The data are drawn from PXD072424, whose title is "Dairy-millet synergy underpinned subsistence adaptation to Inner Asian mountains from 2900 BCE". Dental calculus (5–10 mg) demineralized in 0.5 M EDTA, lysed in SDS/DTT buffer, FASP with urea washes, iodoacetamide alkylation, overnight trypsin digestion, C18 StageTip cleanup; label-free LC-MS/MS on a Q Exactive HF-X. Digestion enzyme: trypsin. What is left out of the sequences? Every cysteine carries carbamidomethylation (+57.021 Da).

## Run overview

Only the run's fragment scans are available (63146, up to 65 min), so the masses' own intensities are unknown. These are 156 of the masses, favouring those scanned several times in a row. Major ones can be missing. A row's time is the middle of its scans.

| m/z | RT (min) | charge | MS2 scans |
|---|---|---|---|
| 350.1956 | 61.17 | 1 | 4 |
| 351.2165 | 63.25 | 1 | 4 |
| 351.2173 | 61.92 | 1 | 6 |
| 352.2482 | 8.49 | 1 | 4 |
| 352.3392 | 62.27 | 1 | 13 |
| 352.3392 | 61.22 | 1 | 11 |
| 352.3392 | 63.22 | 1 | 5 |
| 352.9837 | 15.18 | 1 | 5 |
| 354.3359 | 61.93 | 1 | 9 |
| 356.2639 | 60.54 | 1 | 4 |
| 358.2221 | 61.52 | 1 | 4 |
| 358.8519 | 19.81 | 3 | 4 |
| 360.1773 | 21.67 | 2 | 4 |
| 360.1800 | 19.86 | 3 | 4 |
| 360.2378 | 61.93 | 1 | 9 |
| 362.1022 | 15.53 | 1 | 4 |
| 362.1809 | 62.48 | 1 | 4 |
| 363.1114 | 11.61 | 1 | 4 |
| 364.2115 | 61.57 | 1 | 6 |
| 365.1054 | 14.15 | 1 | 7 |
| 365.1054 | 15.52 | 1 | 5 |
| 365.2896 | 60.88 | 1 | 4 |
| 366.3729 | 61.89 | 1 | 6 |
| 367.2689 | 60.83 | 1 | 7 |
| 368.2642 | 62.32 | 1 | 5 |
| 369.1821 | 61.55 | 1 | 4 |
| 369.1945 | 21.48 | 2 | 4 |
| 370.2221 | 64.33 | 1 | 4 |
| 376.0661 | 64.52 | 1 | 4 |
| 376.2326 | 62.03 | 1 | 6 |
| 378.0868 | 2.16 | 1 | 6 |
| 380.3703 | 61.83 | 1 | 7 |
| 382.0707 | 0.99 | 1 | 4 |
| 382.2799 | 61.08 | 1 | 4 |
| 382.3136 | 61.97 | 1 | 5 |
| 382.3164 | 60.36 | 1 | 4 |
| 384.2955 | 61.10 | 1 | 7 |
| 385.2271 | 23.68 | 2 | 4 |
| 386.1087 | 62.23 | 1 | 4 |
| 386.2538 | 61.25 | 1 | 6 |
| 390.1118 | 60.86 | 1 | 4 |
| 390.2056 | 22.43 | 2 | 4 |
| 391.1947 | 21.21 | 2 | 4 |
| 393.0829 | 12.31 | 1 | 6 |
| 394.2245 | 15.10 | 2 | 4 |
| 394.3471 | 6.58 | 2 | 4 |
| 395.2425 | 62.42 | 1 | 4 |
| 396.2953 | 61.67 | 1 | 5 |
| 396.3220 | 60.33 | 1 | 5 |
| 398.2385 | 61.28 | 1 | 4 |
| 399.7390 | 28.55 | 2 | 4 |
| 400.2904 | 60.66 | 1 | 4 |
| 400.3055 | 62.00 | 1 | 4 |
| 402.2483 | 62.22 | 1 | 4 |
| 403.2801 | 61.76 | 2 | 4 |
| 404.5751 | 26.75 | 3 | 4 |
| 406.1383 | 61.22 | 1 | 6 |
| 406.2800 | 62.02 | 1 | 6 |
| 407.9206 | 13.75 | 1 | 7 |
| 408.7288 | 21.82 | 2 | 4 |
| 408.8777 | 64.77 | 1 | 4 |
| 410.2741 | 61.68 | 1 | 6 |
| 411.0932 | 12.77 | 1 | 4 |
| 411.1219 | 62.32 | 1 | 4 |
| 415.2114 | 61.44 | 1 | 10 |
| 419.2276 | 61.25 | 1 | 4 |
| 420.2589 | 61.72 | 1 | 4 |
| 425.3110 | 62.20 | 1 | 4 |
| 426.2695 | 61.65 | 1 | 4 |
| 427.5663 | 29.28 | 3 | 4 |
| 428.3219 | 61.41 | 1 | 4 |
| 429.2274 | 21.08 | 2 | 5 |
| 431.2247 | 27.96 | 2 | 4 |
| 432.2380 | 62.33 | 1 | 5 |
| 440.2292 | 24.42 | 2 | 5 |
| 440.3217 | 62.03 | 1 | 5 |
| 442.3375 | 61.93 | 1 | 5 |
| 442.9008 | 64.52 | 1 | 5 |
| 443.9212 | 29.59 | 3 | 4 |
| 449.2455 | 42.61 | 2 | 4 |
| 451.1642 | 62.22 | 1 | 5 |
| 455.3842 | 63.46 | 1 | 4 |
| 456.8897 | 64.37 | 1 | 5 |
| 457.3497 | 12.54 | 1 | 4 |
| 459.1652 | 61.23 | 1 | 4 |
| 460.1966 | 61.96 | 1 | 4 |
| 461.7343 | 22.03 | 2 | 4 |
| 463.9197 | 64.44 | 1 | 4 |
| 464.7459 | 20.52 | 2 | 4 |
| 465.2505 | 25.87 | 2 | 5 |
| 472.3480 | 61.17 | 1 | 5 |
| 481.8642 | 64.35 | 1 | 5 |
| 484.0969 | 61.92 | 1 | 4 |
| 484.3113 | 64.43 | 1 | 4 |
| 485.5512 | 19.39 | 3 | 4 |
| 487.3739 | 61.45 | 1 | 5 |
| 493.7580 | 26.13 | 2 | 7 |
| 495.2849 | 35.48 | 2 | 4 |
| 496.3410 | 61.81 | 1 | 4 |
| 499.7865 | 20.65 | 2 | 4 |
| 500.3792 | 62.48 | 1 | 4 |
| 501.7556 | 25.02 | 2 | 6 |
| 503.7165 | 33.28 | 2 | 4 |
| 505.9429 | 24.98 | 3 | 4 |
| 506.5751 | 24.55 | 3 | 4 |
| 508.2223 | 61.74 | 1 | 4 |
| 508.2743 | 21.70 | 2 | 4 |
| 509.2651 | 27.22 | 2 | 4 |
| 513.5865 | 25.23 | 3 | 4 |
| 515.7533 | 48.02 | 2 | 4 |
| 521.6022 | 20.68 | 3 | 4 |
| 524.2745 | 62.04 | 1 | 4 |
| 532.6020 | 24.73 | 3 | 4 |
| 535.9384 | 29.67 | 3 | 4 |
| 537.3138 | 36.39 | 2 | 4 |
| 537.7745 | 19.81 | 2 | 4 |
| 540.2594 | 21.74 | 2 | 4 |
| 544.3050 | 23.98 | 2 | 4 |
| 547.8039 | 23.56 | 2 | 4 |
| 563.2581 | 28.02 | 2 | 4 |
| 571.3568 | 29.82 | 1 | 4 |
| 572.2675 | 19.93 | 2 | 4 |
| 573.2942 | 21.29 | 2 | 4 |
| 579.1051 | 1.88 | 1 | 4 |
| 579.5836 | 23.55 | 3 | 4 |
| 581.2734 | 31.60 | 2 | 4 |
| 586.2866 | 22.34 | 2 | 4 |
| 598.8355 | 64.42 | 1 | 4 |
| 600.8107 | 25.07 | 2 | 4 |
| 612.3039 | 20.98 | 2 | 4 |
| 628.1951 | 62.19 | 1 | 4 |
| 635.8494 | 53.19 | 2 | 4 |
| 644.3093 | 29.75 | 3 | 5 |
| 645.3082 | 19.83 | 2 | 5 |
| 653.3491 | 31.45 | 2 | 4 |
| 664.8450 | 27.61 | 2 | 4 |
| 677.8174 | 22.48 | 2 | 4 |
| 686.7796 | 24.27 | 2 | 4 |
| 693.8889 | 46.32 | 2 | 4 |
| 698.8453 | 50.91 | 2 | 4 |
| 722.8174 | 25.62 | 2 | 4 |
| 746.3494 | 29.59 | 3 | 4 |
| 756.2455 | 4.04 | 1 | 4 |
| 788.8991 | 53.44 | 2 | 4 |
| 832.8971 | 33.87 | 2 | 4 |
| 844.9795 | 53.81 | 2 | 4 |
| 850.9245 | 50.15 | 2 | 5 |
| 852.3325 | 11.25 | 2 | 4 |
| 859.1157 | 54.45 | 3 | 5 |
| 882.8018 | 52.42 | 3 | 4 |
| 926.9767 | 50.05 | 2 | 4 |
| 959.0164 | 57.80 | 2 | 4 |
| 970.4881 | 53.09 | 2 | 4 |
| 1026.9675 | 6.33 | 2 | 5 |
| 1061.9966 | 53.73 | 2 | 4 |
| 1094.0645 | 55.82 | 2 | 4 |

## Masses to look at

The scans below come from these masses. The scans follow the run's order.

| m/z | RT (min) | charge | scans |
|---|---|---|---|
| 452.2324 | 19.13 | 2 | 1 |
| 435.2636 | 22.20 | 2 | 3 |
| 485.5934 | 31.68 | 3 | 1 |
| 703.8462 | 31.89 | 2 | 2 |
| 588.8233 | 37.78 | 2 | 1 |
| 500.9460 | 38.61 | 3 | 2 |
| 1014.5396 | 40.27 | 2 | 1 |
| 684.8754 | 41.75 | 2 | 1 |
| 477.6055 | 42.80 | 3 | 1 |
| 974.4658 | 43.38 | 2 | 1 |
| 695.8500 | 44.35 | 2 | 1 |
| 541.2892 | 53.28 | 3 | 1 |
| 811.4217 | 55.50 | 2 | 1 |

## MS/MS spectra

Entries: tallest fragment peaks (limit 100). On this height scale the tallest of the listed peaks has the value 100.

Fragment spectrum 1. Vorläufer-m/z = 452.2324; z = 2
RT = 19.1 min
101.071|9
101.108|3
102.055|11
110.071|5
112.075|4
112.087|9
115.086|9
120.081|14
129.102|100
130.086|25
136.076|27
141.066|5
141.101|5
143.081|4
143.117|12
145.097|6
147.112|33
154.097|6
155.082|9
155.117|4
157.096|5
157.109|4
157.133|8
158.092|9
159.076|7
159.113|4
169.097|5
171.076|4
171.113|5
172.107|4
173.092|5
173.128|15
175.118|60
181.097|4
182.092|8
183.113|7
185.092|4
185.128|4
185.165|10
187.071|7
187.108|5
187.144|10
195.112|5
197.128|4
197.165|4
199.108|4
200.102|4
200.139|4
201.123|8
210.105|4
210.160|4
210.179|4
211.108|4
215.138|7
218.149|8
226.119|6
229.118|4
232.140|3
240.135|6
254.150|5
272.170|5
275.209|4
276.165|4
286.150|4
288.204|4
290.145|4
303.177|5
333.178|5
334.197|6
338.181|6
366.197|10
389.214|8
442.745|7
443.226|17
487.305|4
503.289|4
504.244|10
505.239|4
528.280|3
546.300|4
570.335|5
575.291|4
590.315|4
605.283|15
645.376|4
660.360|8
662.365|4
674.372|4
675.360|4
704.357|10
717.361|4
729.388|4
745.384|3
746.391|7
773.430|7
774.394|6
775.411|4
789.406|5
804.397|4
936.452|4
Call: QAVTN[Deamidated]VDR
Certainty: 99%
Peak annotations:
  175.118 y1
  443.226 p-H2O^2
  605.283 y5
  504.244 y4
  704.357 y6
  158.092 y1-NH3
  112.087 immonium R-NH3
  101.071 a1
  389.214 y3
  182.092 b2-H2O
  200.102 b2
  172.107 a2
  157.109 y1-H2O
  290.145 y2

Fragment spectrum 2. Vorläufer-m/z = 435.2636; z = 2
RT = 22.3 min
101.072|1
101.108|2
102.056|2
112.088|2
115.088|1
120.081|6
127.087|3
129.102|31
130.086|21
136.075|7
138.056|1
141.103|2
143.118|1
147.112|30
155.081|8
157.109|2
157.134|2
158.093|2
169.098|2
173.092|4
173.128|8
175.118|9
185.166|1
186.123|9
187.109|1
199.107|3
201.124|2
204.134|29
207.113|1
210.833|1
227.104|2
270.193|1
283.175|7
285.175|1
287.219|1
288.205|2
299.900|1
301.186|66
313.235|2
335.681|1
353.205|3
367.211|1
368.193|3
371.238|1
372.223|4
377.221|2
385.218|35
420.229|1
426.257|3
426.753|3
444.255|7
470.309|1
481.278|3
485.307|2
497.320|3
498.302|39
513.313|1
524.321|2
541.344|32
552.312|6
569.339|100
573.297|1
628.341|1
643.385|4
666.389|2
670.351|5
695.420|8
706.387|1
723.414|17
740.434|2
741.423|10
Call: RLDLAPGK
Certainty: 99%
Peak annotations:
  569.339 b5
  301.186 y3
  498.302 b4
  385.218 b3
  541.344 a5
  129.102 y1-H2O
  147.112 y1
  204.134 y2
  130.086 y1-NH3
  723.414 b7
  186.123 y2-H2O
  695.420 a7
  155.081 internal PG
  283.175 y3-H2O
  552.312 b5-NH3
  372.223 y4
  426.753 p-NH3^2
  368.193 b3-NH3
  353.205 b7-H2O^2
  481.278 b4-NH3
  127.087 internal PG-CO
  426.257 p-H2O^2
  485.307 y5
  112.088 immonium R-NH3
  141.103 internal AP-CO
  101.108 immonium K
  169.098 internal AP
  666.389 b6
  187.109 y2-NH3
  367.211 b3-H2O
  270.193 b2
  285.175 b5^2
  470.309 a4
  706.387 b7-NH3

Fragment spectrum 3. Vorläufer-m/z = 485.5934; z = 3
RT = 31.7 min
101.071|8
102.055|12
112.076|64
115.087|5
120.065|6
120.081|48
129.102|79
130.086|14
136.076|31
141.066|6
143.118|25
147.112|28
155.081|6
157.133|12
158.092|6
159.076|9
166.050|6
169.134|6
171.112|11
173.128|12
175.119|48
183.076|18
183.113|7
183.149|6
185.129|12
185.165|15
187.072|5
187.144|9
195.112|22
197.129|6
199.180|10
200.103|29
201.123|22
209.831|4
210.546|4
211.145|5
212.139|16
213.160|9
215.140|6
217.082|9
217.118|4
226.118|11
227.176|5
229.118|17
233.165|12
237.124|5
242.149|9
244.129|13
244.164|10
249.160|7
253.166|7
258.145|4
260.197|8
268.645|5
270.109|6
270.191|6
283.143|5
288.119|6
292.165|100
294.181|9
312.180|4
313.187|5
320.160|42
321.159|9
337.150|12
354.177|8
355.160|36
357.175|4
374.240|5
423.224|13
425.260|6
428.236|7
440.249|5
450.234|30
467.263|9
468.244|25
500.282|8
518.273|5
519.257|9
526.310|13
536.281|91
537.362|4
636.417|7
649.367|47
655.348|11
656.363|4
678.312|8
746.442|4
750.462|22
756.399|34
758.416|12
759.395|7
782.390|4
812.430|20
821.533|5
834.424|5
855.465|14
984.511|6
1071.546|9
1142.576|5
Call: AQIASEVTETIHR
Certainty: 99%
Peak annotations:
  536.281 y9^2
  175.119 y1
  756.399 y6
  200.103 b2
  183.076 b2-NH3
  855.465 y7
  526.310 y4
  102.055 immonium E
  655.348 y5
  1071.546 y9
  101.071 immonium Q
  428.236 y7^2
  270.109 internal ASE-H2O
  288.119 internal ASE
  158.092 y1-NH3
  425.260 y3
  984.511 y8
  313.187 b3
  1142.576 y10
  312.180 y2
  782.390 b8-H2O

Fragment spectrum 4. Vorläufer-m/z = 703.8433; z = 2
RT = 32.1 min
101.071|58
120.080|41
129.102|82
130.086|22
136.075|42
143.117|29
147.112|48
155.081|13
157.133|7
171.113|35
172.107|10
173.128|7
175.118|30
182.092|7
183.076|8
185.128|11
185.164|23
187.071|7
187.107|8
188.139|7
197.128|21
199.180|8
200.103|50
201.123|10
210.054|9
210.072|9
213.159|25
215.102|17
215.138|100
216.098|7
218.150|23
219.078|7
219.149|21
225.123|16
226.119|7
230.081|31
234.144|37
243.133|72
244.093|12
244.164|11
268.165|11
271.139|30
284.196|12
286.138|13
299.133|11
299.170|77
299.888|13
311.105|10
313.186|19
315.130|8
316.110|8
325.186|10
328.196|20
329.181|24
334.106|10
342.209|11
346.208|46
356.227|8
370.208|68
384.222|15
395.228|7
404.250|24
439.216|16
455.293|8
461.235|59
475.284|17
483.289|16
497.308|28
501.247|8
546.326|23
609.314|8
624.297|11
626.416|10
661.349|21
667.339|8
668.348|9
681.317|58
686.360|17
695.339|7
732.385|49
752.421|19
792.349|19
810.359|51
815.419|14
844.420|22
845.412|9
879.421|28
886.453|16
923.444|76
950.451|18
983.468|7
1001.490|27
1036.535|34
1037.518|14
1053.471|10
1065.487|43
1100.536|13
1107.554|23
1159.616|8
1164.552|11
Call: ELVDAM[Oxidation]ADAAGISK
Certainty: 99%
Peak annotations:
  215.138 a2
  129.102 y1-H2O
  243.133 b2
  200.103 internal AAG
  732.385 y8
  147.112 y1
  1065.487 y11
  234.144 y2
  879.421 y9
  1001.490 y11-CH4SO
  404.250 y4
  329.181 internal AGIS
  546.326 y6
  130.086 y1-NH3
  661.349 y7
  313.186 internal AAGI
  950.451 y10
  475.284 y5
  225.123 b2-H2O
  439.216 b4-H2O
  815.419 y9-CH4SO
  286.138 internal VDA
  1164.552 y12
  334.106 internal DAM[Oxidation]
  315.130 internal DAAG

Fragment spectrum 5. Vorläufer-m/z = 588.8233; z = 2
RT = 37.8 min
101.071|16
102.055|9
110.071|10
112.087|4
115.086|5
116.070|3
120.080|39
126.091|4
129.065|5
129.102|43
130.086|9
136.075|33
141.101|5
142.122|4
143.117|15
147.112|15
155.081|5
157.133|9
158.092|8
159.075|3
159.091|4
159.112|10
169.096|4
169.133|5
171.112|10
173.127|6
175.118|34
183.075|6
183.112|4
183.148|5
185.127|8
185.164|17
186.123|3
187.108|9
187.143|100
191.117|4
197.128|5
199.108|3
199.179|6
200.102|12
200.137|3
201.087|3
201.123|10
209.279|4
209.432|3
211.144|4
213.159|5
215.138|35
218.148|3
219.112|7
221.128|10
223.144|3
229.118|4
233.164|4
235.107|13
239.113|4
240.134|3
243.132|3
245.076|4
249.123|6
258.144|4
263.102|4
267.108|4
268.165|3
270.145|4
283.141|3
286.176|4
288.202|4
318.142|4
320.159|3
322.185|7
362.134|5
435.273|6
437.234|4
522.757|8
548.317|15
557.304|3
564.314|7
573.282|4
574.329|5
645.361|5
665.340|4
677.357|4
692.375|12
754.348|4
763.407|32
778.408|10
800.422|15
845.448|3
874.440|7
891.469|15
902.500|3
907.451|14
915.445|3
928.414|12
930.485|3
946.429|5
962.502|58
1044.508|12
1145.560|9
Call: TIAQAQEIFR
Certainty: 99%
Peak annotations:
  187.143 a2
  962.502 y8
  120.080 immonium F
  215.138 b2
  175.118 y1
  763.407 y6
  101.071 immonium Q
  891.469 y7
  692.375 y5
  102.055 immonium E
  158.092 y1-NH3
  564.314 y4
  874.440 y7-NH3
  322.185 y2
  435.273 y3
  197.128 b2-H2O
  286.176 b3
  437.234 y7-H2O^2
  112.087 immonium R-NH3
  268.165 b3-H2O

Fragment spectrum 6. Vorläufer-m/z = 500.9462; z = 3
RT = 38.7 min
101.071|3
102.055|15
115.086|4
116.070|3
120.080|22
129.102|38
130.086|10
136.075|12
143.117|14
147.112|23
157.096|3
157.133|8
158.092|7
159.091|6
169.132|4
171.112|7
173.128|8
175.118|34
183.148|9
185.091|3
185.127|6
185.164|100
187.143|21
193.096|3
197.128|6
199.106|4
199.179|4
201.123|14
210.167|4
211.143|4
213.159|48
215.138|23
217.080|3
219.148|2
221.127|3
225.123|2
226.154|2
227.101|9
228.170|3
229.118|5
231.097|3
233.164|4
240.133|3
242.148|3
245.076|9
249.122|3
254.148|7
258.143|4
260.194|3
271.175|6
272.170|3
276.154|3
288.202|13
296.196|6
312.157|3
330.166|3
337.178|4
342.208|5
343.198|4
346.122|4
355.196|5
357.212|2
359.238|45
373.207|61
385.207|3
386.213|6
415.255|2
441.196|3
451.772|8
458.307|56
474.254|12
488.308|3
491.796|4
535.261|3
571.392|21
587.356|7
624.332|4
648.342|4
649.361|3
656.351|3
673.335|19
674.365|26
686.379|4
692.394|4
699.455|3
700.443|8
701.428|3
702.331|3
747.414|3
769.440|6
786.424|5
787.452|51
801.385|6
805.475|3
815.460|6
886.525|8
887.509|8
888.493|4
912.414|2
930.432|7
Call: VKDLTEDELVALR
Certainty: 99%
Peak annotations:
  458.307 y4
  359.238 y3
  175.118 y1
  571.392 y5
  102.055 immonium E
  288.202 y2
  700.443 y6
  158.092 y1-NH3
  930.432 b8
  271.175 y2-NH3
  801.385 b7
  815.460 y7
  342.208 y3-NH3
  343.198 b3
  686.379 b6
  211.143 b2-NH3
  346.122 internal TED
  228.170 b2
  330.166 internal DLT
  312.157 internal DLT-H2O
  357.212 internal KDL
  912.414 b8-H2O

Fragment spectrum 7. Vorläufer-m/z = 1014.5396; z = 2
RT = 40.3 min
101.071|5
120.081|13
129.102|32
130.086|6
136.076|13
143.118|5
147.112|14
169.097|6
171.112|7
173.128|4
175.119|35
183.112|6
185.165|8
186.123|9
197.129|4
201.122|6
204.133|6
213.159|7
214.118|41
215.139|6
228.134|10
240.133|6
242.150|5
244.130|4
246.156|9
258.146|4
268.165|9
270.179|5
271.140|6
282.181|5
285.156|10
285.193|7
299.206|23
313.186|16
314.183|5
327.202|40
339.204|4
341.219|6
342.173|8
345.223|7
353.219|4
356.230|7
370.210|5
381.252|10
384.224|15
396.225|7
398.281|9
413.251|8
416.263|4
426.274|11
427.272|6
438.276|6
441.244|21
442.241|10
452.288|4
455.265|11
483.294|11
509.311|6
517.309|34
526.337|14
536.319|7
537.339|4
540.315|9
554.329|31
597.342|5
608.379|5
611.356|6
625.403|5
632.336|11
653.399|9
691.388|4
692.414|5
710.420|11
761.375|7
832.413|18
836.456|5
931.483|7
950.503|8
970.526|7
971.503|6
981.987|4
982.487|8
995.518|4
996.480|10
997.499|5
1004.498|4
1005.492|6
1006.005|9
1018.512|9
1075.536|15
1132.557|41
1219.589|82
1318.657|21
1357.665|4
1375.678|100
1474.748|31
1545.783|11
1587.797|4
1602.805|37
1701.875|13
Call: GGVIVGAVGVSGGSVAEDTAVAR
Certainty: 99%
Peak annotations:
  1375.678 y15
  1219.589 y13
  214.118 b3
  1132.557 y12
  327.202 b4
  1602.805 y18
  175.119 y1
  517.309 y5
  554.329 b7
  1474.748 y16
  299.206 a4
  1318.657 y14
  832.413 y8
  1075.536 y11
  526.337 a7
  1701.875 y19
  710.420 b9
  1545.783 y17
  426.274 b5
  483.294 b6
  632.336 y6
  228.134 internal VGA
  285.156 internal GAVG
  246.156 y2
  653.399 b8
  186.123 a3
  1018.512 y10
  185.165 internal VI-CO
  931.483 y9
  213.159 internal VI
  345.223 y3
  171.112 internal AV
  761.375 y7
  536.319 b7-H2O
  240.133 internal SVA-H2O
  341.219 internal IVGA
  625.403 a8
  270.179 internal GVI
  692.414 b9-H2O
  242.150 internal AVA
  143.118 internal AV-CO
  1357.665 y15-H2O
  416.263 y4
  244.130 internal GVS
  258.146 internal SVA

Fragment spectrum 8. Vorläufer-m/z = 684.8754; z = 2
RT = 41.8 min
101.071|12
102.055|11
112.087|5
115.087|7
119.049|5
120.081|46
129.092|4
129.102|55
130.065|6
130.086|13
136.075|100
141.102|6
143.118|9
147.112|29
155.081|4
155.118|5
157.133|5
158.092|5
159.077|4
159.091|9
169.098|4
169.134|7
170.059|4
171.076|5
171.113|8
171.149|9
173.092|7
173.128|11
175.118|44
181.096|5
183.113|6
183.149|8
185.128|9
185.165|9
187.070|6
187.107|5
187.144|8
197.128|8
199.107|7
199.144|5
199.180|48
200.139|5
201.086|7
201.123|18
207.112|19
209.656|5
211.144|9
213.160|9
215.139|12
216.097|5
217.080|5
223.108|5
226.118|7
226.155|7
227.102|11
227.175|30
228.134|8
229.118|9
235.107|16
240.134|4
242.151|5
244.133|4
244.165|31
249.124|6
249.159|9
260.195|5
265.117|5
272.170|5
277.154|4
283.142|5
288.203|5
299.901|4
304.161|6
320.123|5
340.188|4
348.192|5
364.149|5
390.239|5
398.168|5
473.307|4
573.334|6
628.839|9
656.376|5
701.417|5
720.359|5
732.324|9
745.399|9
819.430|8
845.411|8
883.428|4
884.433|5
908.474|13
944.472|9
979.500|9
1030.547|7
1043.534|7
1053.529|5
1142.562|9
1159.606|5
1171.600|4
Call: LLYAYAESTIPK
Certainty: 99%
Peak annotations:
  136.075 immonium Y
  129.102 y1-H2O
  199.180 a2
  244.165 y2
  227.175 b2
  147.112 y1
  130.086 y1-NH3
  908.474 y8
  102.055 immonium E
  1142.562 y10
  745.399 y7
  979.500 y9
  226.155 y2-H2O
  348.192 internal LYA
  398.168 internal YAY
  364.149 internal YAE
  390.239 b3

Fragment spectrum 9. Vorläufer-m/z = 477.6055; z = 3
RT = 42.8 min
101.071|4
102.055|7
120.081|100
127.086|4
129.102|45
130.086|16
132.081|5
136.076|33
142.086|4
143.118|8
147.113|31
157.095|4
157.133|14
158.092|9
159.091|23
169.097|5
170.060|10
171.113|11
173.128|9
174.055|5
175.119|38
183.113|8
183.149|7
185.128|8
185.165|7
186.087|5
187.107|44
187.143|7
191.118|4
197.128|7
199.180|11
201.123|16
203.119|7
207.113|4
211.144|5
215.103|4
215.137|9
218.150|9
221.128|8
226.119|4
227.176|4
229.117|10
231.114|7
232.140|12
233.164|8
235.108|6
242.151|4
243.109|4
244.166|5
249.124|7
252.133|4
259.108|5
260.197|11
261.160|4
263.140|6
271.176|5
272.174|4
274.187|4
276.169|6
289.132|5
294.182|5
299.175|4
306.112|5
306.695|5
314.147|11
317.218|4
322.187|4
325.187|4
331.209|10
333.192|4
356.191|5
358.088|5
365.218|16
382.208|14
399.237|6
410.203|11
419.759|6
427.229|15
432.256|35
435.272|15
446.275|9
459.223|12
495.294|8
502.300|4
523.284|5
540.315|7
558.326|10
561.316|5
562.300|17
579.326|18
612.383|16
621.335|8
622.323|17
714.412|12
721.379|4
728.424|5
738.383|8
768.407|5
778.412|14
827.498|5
Call: LGANAILGVSM[Oxidation]AVAK
Certainty: 99%
Peak annotations:
  129.102 y1-H2O
  147.113 y1
  622.323 y6
  201.123 y2-NH3
  130.086 y1-NH3
  427.229 b5
  778.412 y8
  714.412 y8-CH4SO
  410.203 b5-NH3
  171.113 b2
  558.326 y6-CH4SO
  218.150 y2
  143.118 a2
  540.315 b6
  399.237 a5
  356.191 b4
  523.284 b6-NH3
  827.498 y9-CH4SO
  317.218 y3
  242.151 b3

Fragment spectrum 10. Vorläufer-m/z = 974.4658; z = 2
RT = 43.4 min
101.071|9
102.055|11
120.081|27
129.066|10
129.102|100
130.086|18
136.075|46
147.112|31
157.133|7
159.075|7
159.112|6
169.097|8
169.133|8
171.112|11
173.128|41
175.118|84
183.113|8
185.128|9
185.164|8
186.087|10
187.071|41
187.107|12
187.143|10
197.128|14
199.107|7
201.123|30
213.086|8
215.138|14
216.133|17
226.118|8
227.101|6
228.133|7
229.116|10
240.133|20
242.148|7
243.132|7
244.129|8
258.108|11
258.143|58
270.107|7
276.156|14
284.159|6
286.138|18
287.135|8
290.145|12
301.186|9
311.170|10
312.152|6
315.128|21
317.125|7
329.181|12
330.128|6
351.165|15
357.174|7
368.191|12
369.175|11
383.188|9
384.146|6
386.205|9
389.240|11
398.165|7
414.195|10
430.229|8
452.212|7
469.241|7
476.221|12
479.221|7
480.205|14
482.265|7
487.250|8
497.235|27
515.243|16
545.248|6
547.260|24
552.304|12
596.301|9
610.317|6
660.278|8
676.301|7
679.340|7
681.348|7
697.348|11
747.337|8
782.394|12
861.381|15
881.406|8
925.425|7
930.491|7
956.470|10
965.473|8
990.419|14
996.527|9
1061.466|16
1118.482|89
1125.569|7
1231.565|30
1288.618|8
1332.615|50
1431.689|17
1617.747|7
Call: VSKDDDYETLTEYIEK
Certainty: 90%
Peak annotations:
  129.102 y1-H2O
  258.143 y2-H2O
  136.075 immonium Y
  147.112 y1
  130.086 y1-NH3
  276.156 y2
  552.304 y4
  187.107 b2
  782.394 y6
  102.055 immonium E
  389.240 y3
  996.527 y8
  881.406 y14^2
  660.278 b6
  430.229 b4
  1288.618 y10
  169.097 b2-H2O
  681.348 y5
  1125.569 y9
  159.112 a2
  545.248 b5

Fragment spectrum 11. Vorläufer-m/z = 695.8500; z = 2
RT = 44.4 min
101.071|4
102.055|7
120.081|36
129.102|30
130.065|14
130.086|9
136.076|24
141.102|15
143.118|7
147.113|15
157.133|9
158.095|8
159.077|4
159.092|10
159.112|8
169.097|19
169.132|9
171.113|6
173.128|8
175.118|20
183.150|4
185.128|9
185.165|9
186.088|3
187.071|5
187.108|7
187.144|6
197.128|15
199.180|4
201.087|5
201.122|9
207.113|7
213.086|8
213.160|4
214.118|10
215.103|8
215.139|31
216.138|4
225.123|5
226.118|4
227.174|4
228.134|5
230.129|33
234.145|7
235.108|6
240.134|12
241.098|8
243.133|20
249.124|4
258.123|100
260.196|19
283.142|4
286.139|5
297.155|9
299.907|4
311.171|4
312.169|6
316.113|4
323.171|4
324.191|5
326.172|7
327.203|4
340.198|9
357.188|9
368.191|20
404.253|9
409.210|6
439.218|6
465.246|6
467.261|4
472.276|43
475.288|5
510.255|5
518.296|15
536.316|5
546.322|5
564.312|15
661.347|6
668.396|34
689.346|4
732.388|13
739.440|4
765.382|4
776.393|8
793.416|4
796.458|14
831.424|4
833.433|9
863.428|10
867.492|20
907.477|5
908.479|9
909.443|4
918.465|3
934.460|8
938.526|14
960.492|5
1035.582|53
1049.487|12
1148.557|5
Against scan 4, the neutral mass is about 15.99 Da lighter. The peaks in common include that scan's b2, y1, y2, y4, y5, y6, y7 and y8. Shifted by that mass: that scan's y9 to 863.428, y10 to 934.460, y11 to 1049.487, y12 to 1148.557.
Call: ELVDAMADAAGISK
Certainty: 99%
Peak annotations:
  215.139 a2
  129.102 y1-H2O
  243.133 b2
  147.113 y1
  732.388 y8
  1049.487 y11
  863.428 y9
  404.253 y4
  130.086 y1-NH3
  934.460 y10
  234.145 y2
  102.055 a1
  439.218 b4-H2O
  661.347 y7
  1148.557 y12
  324.191 b3-H2O
  225.123 b2-H2O
  546.322 y6
  475.288 y5
  510.255 b5-H2O
  216.138 y2-H2O

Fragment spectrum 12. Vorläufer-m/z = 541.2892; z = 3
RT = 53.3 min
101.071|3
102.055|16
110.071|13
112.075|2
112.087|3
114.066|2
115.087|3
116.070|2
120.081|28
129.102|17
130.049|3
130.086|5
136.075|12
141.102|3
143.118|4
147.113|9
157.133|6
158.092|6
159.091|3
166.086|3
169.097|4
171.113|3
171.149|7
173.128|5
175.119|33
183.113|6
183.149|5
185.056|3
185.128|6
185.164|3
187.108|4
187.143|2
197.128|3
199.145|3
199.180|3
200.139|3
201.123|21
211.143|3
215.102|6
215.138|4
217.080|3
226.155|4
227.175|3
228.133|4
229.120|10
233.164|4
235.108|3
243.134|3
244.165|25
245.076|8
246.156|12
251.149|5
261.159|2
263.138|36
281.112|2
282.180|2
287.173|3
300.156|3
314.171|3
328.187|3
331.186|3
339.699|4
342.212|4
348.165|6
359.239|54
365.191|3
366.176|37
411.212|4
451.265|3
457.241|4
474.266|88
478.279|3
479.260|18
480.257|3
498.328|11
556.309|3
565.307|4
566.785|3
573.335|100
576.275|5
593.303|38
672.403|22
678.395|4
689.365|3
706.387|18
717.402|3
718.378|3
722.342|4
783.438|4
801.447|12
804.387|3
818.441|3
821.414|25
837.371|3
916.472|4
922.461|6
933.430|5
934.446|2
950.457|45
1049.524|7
Call: DLHLNLDEVVDIAR
Certainty: 99%
Peak annotations:
  573.335 y5
  474.266 y4
  359.239 y3
  950.457 b8
  593.303 b5
  366.176 b3
  175.119 y1
  821.414 b7
  672.403 y6
  201.123 a2
  706.387 b6
  479.260 b4
  102.055 immonium E
  110.071 immonium H
  801.447 y7
  246.156 y2
  229.120 b2
  245.076 internal DE
  1049.524 b9
  171.149 internal VV-CO
  922.461 a8
  158.092 y1-NH3
  185.128 internal IA
  215.102 internal VD
  348.165 b3-H2O
  157.133 internal IA-CO
  251.149 internal LH
  933.430 b8-NH3
  576.275 b5-NH3
  783.438 y7-H2O
  187.108 internal VD-CO
  678.395 a6
  457.241 y4-NH3
  228.133 internal LN
  342.212 y3-NH3
  916.472 y8
  565.307 a5
  411.212 b7^2
  478.279 internal LHLN
  804.387 b7-NH3
  199.145 internal VV
  287.173 y5^2
  200.139 internal LN-CO
  328.187 internal EVV
  217.080 internal DE-CO
  365.191 internal HLN
  451.265 a4
  556.309 y5-NH3
  689.365 b6-NH3
  314.171 internal VVD
  300.156 internal DIA
  112.087 immonium R-NH3

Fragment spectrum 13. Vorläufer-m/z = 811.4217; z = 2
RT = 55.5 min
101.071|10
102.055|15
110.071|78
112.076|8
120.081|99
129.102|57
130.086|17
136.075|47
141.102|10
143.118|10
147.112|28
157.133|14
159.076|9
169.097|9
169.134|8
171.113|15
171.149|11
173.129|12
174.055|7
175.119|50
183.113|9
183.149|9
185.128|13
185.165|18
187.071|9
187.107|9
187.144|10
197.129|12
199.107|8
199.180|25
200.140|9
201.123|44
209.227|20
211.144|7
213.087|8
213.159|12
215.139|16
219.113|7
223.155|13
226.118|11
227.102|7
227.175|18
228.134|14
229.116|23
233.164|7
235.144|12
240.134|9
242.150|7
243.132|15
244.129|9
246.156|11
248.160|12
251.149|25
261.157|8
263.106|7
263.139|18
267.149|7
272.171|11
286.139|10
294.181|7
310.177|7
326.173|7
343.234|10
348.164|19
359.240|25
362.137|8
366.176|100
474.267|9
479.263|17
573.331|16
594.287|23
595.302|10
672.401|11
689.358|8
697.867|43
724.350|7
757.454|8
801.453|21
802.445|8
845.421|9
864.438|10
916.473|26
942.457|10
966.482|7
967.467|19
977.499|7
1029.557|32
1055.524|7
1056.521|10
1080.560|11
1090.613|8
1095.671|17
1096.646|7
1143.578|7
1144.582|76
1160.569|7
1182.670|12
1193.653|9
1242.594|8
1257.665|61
Same neutral mass as scan 12, in a different charge state, but 2 min later. The peaks in common include that scan's y1, y2, y3, y4, y5, y6, y7 and y8.
Call: DLHLNLDEVVDIAR
Certainty: 90%
Peak annotations:
  366.176 b3
  110.071 immonium H
  175.119 y1
  201.123 a2
  1029.557 y9
  916.473 y8
  359.240 y3
  229.116 b2
  801.453 y7
  348.164 b3-H2O
  479.263 b4
  573.331 y5
  102.055 immonium E
  246.156 y2
  672.401 y6
  474.267 y4
  689.358 b6-NH3

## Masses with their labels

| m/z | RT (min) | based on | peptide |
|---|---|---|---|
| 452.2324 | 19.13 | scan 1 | QAVTN[Deamidated]VDR |
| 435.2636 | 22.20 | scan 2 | RLDLAPGK |
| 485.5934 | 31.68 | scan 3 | AQIASEVTETIHR |
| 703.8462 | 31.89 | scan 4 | ELVDAM[Oxidation]ADAAGISK |
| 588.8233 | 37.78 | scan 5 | TIAQAQEIFR |
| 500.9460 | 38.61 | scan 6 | VKDLTEDELVALR |
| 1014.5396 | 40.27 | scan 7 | GGVIVGAVGVSGGSVAEDTAVAR |
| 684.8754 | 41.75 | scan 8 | LLYAYAESTIPK |
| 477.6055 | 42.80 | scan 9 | LGANAILGVSM[Oxidation]AVAK |
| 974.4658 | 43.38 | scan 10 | VSKDDDYETLTEYIEK |
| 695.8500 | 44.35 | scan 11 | ELVDAMADAAGISK |
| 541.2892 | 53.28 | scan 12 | DLHLNLDEVVDIAR |
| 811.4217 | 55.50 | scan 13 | DLHLNLDEVVDIAR |